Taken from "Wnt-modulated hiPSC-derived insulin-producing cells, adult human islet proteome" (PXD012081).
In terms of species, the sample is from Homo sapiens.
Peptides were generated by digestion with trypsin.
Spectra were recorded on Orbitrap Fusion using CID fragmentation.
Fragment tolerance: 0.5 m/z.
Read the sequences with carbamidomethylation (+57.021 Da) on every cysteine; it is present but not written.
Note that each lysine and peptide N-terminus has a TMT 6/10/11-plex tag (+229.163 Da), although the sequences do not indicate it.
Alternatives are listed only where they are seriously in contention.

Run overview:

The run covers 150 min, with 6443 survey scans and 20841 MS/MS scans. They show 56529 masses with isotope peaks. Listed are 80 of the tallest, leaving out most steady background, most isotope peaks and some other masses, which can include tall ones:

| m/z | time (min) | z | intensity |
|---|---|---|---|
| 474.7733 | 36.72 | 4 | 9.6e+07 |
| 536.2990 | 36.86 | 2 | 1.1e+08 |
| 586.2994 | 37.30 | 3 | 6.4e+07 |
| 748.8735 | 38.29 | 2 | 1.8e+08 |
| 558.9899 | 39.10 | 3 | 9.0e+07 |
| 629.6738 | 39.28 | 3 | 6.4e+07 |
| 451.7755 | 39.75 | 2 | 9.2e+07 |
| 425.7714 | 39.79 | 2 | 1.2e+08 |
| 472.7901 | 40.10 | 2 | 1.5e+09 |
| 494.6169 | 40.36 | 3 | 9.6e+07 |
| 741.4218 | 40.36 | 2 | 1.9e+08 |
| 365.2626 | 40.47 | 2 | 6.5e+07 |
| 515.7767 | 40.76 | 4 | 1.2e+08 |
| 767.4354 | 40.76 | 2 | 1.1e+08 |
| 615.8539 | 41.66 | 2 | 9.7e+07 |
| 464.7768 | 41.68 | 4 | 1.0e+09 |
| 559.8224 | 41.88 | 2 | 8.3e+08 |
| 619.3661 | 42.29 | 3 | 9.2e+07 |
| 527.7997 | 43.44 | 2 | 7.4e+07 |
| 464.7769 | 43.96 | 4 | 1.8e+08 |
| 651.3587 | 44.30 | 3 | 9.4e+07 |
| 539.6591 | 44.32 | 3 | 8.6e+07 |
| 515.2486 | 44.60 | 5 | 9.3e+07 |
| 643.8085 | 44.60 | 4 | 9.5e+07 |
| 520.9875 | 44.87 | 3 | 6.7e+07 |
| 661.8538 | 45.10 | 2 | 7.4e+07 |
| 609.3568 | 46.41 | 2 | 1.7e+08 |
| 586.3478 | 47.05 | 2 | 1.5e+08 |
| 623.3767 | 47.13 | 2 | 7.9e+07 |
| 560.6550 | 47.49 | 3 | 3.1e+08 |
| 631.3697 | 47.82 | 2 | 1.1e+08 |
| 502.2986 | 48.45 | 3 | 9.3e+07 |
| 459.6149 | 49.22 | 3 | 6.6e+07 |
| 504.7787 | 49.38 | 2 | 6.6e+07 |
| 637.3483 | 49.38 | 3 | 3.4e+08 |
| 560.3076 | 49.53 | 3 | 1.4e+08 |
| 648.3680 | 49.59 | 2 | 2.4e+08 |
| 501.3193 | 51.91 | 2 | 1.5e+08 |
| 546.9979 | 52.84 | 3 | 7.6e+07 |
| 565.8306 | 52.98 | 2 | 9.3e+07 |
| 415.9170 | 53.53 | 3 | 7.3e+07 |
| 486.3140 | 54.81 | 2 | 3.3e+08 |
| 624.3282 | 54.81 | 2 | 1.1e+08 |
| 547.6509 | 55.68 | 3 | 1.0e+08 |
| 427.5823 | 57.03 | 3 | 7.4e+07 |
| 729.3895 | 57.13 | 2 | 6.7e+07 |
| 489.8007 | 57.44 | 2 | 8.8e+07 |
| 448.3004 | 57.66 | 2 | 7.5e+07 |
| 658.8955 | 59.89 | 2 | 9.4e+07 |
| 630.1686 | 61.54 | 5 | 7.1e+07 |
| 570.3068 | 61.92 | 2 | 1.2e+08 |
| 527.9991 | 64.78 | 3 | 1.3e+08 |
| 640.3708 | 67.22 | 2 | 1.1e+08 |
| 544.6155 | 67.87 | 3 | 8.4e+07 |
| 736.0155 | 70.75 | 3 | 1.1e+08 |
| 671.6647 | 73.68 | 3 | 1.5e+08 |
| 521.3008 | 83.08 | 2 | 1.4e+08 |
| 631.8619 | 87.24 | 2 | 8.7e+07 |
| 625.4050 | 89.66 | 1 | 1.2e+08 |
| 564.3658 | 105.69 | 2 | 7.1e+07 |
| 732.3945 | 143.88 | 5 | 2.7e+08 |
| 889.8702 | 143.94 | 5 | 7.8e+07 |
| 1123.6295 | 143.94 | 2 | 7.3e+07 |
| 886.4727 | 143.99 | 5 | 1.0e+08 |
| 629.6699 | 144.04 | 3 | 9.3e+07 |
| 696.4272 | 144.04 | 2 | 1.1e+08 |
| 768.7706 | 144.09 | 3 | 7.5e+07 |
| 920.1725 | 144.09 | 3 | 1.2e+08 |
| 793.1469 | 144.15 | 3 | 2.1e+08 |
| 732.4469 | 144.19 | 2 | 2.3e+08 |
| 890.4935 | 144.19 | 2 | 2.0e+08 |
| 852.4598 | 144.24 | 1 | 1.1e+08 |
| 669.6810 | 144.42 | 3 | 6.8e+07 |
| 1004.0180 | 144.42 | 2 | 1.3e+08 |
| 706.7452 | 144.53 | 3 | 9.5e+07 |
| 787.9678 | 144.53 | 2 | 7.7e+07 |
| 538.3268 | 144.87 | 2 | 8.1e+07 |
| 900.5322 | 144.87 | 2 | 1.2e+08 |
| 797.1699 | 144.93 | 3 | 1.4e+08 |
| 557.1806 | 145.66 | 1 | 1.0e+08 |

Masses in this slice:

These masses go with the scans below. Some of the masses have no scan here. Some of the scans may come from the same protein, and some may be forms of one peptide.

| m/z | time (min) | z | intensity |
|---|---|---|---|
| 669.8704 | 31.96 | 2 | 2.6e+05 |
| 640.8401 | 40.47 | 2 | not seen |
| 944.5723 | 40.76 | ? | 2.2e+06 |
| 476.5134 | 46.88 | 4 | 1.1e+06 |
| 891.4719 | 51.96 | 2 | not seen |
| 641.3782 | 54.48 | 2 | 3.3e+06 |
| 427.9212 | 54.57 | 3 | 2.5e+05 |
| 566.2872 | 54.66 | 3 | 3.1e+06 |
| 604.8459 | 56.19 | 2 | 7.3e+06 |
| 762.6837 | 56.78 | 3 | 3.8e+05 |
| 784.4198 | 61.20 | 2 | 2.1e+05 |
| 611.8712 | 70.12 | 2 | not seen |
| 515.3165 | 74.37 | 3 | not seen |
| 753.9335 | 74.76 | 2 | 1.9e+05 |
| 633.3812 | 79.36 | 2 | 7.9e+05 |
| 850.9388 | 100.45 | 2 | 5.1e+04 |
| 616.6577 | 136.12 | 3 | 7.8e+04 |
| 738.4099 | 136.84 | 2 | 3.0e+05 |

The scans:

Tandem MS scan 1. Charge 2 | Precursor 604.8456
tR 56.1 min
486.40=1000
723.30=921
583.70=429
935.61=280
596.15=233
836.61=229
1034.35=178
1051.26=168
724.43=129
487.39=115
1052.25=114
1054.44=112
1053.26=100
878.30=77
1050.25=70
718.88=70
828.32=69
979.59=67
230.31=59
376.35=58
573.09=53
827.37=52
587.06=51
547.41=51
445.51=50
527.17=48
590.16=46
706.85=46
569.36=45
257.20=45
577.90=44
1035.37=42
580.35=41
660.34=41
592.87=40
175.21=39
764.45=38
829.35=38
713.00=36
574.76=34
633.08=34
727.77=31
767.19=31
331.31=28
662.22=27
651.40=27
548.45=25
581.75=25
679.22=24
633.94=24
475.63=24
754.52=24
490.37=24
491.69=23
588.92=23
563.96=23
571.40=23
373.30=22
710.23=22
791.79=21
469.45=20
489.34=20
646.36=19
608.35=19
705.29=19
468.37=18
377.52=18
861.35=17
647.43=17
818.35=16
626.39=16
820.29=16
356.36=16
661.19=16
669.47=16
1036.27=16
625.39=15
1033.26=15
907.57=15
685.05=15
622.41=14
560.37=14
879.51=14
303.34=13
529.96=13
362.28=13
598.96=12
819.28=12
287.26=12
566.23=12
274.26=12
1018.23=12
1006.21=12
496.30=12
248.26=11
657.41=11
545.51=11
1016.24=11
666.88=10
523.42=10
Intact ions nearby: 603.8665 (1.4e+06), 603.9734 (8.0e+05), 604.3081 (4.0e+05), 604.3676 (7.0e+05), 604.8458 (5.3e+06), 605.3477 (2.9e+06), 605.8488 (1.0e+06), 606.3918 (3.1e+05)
Best candidate: TNYDIVVR
Conf.: very high, 99%
Fragment ions: 175.21 = y1, 257.20 = y2-NH3, 331.31 = b1, 373.30 = y3, 445.51 = b2, 469.45 = y4-NH3, 486.40 = y4, 487.39 = y4 13C, 580.35 = a3, 596.15 = prec-H2O(2+), 723.30 = b4, 724.43 = b4 13C, 764.45 = y6, 836.61 = b5, 935.61 = b6, 1034.35 = b7, 1035.37 = b7 13C

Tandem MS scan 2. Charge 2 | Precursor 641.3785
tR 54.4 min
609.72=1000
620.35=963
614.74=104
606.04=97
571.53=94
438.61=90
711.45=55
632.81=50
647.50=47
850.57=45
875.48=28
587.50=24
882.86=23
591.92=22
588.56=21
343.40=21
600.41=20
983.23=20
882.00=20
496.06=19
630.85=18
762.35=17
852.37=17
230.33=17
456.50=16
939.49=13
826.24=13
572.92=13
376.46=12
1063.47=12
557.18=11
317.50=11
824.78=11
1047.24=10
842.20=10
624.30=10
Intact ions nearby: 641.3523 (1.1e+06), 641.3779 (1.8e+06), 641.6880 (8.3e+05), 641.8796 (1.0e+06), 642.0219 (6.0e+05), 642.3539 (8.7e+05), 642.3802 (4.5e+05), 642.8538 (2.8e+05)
Best candidate: LIDSM(ox)TK
Conf.: high, 90%
Fragment ions: 343.40 = b1, 438.61 = b2-H2O, 571.53 = b3, 711.45 = y4

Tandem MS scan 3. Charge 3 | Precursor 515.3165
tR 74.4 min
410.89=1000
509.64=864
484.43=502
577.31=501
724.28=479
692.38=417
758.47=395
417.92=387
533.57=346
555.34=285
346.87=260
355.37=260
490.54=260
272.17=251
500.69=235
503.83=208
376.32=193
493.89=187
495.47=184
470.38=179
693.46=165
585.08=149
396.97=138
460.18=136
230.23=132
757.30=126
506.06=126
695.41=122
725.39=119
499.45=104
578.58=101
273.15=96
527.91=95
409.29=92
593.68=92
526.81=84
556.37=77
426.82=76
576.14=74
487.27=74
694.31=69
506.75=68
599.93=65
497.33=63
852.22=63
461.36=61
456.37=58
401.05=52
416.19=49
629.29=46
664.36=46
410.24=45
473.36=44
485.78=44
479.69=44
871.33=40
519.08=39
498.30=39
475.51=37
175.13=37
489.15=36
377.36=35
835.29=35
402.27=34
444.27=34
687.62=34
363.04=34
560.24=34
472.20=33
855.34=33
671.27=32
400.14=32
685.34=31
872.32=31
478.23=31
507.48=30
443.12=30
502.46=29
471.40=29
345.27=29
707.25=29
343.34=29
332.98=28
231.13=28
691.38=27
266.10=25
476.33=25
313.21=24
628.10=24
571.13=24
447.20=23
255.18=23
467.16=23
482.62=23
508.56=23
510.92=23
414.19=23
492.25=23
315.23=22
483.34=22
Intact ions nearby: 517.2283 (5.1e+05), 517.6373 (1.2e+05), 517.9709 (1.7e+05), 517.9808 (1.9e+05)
Best candidate: LLVHQFSNK
Conf.: very high, 99%
Fragment ions: 315.23 = a1, 343.34 = b1, 346.87 = b4(2+), 376.32 = y1, 377.36 = y1 13C, 410.89 = b5(2+), 456.37 = b2, 484.43 = b6(2+), 495.47 = y6(2+), 509.64 = prec-H2O(3+), 527.91 = b7(2+), 555.34 = b3, 556.37 = b3 13C, 577.31 = y3, 585.08 = b8(2+), 692.38 = b4, 693.46 = b4 13C, 724.28 = y4, 725.39 = y4 13C

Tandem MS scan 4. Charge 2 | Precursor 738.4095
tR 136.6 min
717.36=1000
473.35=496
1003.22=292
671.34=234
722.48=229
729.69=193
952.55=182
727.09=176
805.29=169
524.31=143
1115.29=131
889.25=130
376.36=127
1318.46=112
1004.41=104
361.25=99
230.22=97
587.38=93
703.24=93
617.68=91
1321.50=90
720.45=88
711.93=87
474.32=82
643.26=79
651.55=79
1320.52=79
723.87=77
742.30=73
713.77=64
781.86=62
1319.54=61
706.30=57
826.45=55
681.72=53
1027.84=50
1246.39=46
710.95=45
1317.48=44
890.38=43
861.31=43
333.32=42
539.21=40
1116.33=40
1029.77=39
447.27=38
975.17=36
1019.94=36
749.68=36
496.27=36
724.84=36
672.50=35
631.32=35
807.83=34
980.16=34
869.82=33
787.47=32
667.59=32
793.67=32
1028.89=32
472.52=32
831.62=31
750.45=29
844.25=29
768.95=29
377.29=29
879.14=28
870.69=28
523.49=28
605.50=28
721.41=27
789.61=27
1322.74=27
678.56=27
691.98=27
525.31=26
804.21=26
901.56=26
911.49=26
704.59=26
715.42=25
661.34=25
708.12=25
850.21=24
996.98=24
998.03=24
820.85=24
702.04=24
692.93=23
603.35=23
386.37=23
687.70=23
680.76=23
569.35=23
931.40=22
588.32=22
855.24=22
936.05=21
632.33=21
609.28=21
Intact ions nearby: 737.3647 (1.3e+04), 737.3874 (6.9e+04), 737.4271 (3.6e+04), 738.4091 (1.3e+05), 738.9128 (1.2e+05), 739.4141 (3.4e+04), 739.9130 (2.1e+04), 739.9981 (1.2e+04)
Best candidate: MYFAFNPK
Conf.: very high, 99%
Fragment ions: 361.25 = b1, 376.36 = y1, 377.29 = y1 13C, 473.35 = y2, 474.32 = y2 13C, 496.27 = a2, 524.31 = b2, 525.31 = b2 13C, 569.35 = y3-H2O, 587.38 = y3, 588.32 = y3 13C, 643.26 = a3, 671.34 = b3, 672.50 = b3 13C, 717.36 = y4-NH3, 729.69 = prec-H2O(2+), 742.30 = b4, 952.55 = y6

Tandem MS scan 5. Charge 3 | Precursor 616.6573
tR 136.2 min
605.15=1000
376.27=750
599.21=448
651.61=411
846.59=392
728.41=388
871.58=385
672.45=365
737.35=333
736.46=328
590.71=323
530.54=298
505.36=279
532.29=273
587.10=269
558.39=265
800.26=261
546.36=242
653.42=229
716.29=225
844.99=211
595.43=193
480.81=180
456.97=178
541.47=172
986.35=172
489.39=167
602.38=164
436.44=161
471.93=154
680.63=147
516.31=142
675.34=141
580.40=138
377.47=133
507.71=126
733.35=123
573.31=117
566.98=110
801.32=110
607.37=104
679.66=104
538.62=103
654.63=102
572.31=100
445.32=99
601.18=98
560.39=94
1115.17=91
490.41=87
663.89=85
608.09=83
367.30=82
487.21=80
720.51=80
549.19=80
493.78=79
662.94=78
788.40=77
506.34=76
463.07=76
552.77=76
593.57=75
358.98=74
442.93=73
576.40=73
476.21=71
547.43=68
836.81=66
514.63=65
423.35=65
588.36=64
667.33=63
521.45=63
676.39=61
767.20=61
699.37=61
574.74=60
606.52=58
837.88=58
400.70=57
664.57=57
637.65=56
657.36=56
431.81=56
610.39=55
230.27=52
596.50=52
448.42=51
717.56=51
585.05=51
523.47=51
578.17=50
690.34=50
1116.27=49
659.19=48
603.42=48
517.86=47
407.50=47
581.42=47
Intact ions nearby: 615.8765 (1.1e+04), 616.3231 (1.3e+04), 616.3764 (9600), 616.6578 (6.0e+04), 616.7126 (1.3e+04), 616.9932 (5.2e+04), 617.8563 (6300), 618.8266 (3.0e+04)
Best candidate: LFYFADENNEK
Conf.: very high, 99%
Fragment ions: 367.30 = y4(2+), 376.27 = y1, 377.47 = y1 13C, 431.81 = y5(2+), 436.44 = b5(2+), 489.39 = y6(2+), 493.78 = b6(2+), 505.36 = y2, 506.34 = y2 13C, 558.39 = b7(2+), 602.38 = y3-NH3, 603.42 = y3-NH3 13C, 653.42 = b3, 672.45 = b9(2+), 716.29 = y4-NH3, 733.35 = y4, 871.58 = b5, 986.35 = b6

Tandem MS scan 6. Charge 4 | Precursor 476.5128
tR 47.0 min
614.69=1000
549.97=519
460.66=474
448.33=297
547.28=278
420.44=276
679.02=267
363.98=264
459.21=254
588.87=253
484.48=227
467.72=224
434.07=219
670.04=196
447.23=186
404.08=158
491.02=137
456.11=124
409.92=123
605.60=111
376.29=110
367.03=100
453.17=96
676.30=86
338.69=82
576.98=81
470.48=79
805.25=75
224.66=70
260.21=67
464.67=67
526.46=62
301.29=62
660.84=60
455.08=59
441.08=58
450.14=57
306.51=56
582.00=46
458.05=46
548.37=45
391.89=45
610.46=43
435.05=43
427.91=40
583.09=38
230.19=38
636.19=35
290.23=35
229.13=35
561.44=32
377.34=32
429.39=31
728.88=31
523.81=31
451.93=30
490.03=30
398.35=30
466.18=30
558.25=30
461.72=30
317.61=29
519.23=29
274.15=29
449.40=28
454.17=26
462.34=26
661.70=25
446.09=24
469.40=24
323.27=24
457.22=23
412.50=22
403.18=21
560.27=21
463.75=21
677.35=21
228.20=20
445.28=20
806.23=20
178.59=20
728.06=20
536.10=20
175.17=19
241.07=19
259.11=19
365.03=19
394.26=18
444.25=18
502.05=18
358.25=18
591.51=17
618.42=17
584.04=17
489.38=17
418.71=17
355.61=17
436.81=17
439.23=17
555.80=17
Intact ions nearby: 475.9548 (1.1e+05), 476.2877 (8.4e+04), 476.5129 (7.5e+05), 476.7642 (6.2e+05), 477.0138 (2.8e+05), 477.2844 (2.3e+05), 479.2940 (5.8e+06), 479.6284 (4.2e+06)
Best candidate: AM(ox)VEEMQGHLKR
Conf.: very high, 99%
Fragment ions: 301.29 = b1, 367.03 = y7(3+), 448.33 = b2, 449.40 = b2 13C, 453.17 = y9(3+), 484.48 = y6(2+), 547.28 = b3, 548.37 = b3 13C, 549.97 = y7(2+), 614.69 = y8(2+), 670.04 = y9-H2O(2+), 676.30 = b4, 677.35 = b4 13C, 679.02 = y9(2+)

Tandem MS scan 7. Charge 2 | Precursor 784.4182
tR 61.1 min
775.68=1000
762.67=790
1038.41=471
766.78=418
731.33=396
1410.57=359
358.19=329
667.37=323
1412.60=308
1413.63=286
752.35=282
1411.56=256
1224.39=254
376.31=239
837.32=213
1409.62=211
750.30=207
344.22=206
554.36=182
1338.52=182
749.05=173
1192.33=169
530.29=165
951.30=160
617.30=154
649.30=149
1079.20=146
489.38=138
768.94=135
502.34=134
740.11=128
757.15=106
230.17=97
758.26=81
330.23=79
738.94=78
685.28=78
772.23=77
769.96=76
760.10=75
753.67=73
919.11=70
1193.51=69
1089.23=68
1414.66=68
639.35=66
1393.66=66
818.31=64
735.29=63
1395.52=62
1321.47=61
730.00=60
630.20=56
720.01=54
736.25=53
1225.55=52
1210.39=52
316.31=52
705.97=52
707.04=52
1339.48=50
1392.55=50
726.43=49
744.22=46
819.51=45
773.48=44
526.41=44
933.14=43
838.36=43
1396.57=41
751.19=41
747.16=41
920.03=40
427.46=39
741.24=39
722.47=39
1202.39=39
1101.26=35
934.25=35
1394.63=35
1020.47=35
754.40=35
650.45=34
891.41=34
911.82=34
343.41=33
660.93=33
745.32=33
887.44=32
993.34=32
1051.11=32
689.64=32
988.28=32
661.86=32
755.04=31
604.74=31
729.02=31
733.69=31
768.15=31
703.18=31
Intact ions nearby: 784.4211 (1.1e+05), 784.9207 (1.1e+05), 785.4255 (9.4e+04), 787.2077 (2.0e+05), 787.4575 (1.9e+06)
Best candidate: NWSNSTCLK
Conf.: very high, 99%
Fragment ions: 344.22 = b1, 358.19 = y1-H2O, 376.31 = y1, 489.38 = y2, 502.34 = a2, 530.29 = b2, 617.30 = b3, 649.30 = y3, 650.45 = y3 13C, 731.33 = b4, 750.30 = y4, 751.19 = y4 13C, 775.68 = prec-H2O(2+), 818.31 = b5, 837.32 = y5, 838.36 = y5 13C, 951.30 = y6, 1020.47 = y7-H2O, 1038.41 = y7, 1079.20 = b7, 1192.33 = b8, 1193.51 = b8 13C, 1224.39 = y8, 1225.55 = y8 13C

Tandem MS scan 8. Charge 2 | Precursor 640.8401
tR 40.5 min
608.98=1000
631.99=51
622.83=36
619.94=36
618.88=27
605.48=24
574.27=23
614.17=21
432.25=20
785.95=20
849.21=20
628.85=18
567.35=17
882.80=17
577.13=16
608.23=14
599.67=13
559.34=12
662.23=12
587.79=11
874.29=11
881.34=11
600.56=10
Best candidate: LM(ox)ETEISGR
Conf.: high, 90%
Fragment ions: 631.99 = prec-H2O(2+)

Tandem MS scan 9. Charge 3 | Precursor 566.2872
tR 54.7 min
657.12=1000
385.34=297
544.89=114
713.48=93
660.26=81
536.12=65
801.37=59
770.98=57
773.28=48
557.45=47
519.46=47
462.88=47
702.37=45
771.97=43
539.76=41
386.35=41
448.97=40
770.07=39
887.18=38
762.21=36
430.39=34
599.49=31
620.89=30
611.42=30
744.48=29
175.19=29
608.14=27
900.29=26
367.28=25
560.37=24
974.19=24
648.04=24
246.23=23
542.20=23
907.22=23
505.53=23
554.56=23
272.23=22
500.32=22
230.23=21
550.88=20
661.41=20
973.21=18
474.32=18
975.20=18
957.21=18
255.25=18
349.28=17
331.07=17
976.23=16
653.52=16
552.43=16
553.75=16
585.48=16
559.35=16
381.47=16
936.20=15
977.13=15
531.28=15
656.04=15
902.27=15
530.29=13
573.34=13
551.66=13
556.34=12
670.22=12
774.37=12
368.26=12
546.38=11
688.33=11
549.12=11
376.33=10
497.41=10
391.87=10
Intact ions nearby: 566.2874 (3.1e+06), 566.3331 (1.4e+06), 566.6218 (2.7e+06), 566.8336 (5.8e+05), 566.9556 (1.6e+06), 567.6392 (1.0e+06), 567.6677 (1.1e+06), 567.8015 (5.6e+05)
Best candidate: RQSCYLCDLPR
Conf.: very high, 99%
Fragment ions: 175.19 = y1, 272.23 = y2, 367.28 = y3-H2O, 385.34 = y3, 462.88 = b5(2+), 500.32 = y4, 519.46 = b6(2+), 599.49 = b7(2+), 657.12 = b8(2+), 660.26 = y5, 661.41 = y5 13C, 713.48 = b9(2+), 773.28 = y6, 774.37 = y6 13C

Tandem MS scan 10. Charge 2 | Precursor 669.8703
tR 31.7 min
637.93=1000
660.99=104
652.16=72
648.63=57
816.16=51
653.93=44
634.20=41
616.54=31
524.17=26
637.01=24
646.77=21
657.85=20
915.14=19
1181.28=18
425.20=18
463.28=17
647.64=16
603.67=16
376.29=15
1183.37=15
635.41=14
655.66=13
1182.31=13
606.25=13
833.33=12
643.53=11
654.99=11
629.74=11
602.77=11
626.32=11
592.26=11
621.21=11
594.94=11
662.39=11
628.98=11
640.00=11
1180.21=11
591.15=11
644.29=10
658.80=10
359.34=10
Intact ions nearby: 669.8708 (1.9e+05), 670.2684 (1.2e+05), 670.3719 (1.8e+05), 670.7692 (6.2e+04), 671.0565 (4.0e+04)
Best candidate: M(ox)QSEIEK
Conf.: low, 50%
Fragment ions: 660.99 = prec-H2O(2+)

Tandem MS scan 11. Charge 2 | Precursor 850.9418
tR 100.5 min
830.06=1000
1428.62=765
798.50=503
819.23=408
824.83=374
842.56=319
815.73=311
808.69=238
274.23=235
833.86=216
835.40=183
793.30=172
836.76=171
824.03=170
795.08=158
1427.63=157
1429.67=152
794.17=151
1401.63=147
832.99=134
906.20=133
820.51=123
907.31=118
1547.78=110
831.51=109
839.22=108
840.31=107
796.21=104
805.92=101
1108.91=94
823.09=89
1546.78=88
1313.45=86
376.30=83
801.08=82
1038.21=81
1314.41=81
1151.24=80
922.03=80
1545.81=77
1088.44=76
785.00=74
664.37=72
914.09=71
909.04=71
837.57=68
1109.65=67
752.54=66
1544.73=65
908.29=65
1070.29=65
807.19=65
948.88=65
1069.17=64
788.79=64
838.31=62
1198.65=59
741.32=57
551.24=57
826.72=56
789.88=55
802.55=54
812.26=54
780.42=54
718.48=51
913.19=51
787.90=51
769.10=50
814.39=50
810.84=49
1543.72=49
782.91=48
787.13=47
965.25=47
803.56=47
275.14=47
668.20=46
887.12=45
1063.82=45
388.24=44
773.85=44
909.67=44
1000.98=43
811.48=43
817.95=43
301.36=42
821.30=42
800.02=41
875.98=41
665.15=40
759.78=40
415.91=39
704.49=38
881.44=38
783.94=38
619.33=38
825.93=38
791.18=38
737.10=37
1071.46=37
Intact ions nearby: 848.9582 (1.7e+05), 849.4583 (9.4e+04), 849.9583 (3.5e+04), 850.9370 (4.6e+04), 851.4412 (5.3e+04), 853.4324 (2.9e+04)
Best candidate: ASYLEIYNEDVR
Conf.: high, 90%
Fragment ions: 274.23 = y2, 388.24 = b2, 551.24 = b3, 664.37 = b4, 793.30 = b5, 795.08 = y6, 796.21 = y6 13C, 906.20 = b6, 1313.45 = y10, 1314.41 = y10 13C, 1427.63 = b10

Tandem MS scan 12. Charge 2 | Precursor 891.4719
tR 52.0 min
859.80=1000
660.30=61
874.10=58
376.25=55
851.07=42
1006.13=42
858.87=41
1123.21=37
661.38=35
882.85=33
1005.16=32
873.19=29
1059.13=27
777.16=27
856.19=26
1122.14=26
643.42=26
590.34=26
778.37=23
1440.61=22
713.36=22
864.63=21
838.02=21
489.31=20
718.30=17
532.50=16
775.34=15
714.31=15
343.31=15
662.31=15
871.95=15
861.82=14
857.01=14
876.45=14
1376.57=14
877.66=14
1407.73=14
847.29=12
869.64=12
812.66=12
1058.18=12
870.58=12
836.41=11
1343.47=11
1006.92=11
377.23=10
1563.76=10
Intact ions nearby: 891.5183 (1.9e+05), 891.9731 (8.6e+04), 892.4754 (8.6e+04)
Best candidate: ITAM(ox)DTEDQGVK
Conf.: high, 90%
Fragment ions: 376.25 = y1, 377.23 = y1 13C, 660.30 = y4, 777.16 = b5, 1005.16 = y7, 1122.14 = b8

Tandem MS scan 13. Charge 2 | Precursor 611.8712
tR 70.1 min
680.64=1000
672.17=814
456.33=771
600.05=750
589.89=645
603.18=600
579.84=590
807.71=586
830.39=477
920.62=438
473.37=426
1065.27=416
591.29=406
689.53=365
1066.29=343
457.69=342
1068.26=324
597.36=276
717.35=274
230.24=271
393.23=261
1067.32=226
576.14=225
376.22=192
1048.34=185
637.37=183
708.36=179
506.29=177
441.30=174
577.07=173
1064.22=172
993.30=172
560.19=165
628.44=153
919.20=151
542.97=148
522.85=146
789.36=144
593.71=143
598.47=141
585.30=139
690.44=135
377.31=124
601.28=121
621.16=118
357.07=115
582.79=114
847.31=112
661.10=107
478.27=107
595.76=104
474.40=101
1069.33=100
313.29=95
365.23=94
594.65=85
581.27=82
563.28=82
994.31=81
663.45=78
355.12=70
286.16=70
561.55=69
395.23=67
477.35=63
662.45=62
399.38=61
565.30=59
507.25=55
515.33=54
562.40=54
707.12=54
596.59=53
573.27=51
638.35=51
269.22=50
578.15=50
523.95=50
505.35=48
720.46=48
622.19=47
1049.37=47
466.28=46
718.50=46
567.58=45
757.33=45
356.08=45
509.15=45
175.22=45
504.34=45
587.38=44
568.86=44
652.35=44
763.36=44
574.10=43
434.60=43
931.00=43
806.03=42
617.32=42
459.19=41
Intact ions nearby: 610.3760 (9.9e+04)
Best candidate: YITTVIQR
Conf.: very high, 98%
Fragment ions: 175.22 = y1, 286.16 = y2-NH3, 365.23 = a1, 393.23 = b1, 478.27 = a2, 506.29 = b2, 507.25 = b2 13C, 515.33 = y4, 603.18 = prec-H2O(2+), 708.36 = b4, 717.35 = y6, 718.50 = y6 13C, 789.36 = b5-H2O, 830.39 = y7, 920.62 = b6

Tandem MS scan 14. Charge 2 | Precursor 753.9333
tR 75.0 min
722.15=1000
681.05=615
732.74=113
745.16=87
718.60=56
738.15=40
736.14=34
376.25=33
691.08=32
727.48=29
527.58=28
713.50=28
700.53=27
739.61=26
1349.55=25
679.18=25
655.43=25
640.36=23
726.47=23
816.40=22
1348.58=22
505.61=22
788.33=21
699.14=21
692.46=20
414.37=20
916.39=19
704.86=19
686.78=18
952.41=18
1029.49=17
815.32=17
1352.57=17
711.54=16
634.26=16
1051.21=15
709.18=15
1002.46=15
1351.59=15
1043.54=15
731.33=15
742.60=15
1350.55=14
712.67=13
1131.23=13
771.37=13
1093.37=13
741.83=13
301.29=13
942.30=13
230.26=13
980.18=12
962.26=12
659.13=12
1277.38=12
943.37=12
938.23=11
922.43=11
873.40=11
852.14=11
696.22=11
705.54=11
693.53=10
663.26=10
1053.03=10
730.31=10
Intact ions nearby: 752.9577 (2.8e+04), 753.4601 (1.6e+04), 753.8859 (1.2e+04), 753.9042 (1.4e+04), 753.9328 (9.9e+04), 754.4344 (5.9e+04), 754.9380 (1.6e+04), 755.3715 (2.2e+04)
Best candidate: ALLQM(ox)AEEK
Conf.: high, 90%
Fragment ions: 376.25 = y1, 414.37 = b2, 505.61 = y2, 527.58 = b3, 655.43 = b4, 745.16 = prec-H2O(2+)

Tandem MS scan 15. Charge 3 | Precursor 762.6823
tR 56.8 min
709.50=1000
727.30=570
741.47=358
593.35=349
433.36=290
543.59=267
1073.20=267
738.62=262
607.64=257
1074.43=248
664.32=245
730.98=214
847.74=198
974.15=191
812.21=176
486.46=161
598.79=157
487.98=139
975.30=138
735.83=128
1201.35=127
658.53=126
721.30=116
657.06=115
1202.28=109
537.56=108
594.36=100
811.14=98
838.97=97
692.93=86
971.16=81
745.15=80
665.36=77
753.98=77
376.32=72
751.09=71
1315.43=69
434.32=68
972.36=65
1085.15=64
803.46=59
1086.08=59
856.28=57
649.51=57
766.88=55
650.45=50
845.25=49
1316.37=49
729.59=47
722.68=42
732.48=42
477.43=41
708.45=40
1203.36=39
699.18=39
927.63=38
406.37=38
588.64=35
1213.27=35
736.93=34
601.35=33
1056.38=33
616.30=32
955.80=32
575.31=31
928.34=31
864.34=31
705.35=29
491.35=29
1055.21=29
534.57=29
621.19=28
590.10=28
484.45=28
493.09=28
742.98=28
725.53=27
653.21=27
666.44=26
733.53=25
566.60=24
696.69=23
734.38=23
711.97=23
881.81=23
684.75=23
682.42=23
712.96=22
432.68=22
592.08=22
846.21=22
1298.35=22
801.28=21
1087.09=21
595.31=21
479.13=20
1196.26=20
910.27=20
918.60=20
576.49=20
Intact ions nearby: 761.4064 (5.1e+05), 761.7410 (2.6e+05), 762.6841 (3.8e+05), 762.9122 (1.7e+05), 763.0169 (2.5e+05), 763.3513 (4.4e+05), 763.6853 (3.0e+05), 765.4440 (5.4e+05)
Best candidate: WAEDNEVQNCM(ox)ACGK
Conf.: very high, 99%
Fragment ions: 537.56 = b7(2+), 543.59 = y7(2+), 593.35 = y3, 594.36 = y3 13C, 607.64 = y8(2+), 657.06 = y9(2+), 658.53 = b9(2+), 664.32 = y4, 665.36 = y4 13C, 721.30 = y10(2+), 730.98 = b4, 738.62 = b10(2+), 811.14 = y5, 812.21 = b11(2+), 845.25 = b5, 846.21 = b5 13C, 847.74 = b12(2+), 971.16 = y6, 974.15 = b6, 975.30 = b6 13C, 1073.20 = b7, 1085.15 = y7, 1201.35 = b8, 1202.28 = b8 13C, 1213.27 = y8, 1315.43 = b9, 1316.37 = b9 13C

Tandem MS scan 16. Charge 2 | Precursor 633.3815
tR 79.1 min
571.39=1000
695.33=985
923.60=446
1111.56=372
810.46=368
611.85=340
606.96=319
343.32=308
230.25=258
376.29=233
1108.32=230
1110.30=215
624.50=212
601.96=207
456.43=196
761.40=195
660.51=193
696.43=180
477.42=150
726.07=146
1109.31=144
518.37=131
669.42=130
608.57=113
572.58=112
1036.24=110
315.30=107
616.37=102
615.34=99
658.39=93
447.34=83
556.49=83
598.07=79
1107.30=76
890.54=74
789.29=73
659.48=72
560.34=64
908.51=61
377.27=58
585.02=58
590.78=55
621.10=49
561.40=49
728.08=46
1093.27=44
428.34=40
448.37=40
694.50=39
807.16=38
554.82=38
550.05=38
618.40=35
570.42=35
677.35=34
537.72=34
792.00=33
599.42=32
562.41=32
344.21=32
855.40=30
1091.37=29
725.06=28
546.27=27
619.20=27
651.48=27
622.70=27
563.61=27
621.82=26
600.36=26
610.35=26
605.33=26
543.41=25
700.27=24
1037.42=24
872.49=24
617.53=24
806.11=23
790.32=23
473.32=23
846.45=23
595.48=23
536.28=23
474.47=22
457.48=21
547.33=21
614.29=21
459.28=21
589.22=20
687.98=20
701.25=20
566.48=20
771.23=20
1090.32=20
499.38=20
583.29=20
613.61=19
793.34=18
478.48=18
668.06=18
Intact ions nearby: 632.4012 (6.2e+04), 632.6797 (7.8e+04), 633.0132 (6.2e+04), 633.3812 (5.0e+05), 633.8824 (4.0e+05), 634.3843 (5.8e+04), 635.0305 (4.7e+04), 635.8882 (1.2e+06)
Compared with scan 2, this peptide measures about 15.99 Da lighter. Recurring here: scan 2's b1 and b3. Shifted by that mass: that scan's y4 to 695.33.
Best candidate: LIDSMTK
Conf.: very high, 99%
Fragment ions: 315.30 = a1, 343.32 = b1, 376.29 = y1, 377.27 = y1 13C, 428.34 = a2, 456.43 = b2, 457.48 = b2 13C, 477.42 = y2, 478.48 = y2 13C, 543.41 = a3, 571.39 = b3, 572.58 = b3 13C, 608.57 = y3, 624.50 = prec-H2O(2+), 658.39 = b4, 677.35 = y4-H2O, 695.33 = y4, 696.43 = y4 13C, 810.46 = y5, 872.49 = b6-H2O, 890.54 = b6, 923.60 = y6

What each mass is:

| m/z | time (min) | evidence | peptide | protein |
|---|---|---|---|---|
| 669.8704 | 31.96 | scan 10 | M(ox)QSEIEK (uncertain) | NAV2, if the peptide is right |
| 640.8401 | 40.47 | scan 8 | LM(ox)ETEISGR | NAV2 |
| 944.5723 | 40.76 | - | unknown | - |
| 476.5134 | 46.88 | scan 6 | AM(ox)VEEMQGHLKR | TBL2 |
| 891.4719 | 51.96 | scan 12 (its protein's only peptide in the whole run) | ITAM(ox)DTEDQGVK | RANBP3 (rests on one peptide) |
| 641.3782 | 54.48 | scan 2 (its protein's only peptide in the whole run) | LIDSM(ox)TK | EBF3 (or a close relative) (rests on one peptide) |
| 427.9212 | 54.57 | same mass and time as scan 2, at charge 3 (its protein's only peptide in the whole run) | LIDSM(ox)TK | EBF3 (or a close relative) (rests on one peptide) |
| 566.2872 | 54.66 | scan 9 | RQSCYLCDLPR | IRF2BP2 (or a close relative) |
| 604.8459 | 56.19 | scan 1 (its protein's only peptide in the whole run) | TNYDIVVR | PUM3 (rests on one peptide) |
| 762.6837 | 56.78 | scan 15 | WAEDNEVQNCM(ox)ACGK | EEA1 |
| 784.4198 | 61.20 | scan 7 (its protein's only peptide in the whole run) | NWSNSTCLK | TRPM7 (or a close relative) (rests on one peptide) |
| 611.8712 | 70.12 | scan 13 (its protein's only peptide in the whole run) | YITTVIQR | PPP2R3A (or a close relative) (rests on one peptide) |
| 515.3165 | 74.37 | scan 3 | LLVHQFSNK | NIPBL |
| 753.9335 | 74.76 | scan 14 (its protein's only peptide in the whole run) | ALLQM(ox)AEEK | TXLNG (rests on one peptide) |
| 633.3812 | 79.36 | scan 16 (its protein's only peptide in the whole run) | LIDSMTK | EBF3 (or a close relative) (rests on one peptide) |
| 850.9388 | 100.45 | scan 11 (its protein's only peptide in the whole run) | ASYLEIYNEDVR | KIF17 (rests on one peptide) |
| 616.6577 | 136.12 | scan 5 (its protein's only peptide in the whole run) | LFYFADENNEK | TRAM2 (rests on one peptide) |
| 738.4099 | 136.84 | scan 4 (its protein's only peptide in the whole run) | MYFAFNPK | IGF1R (rests on one peptide) |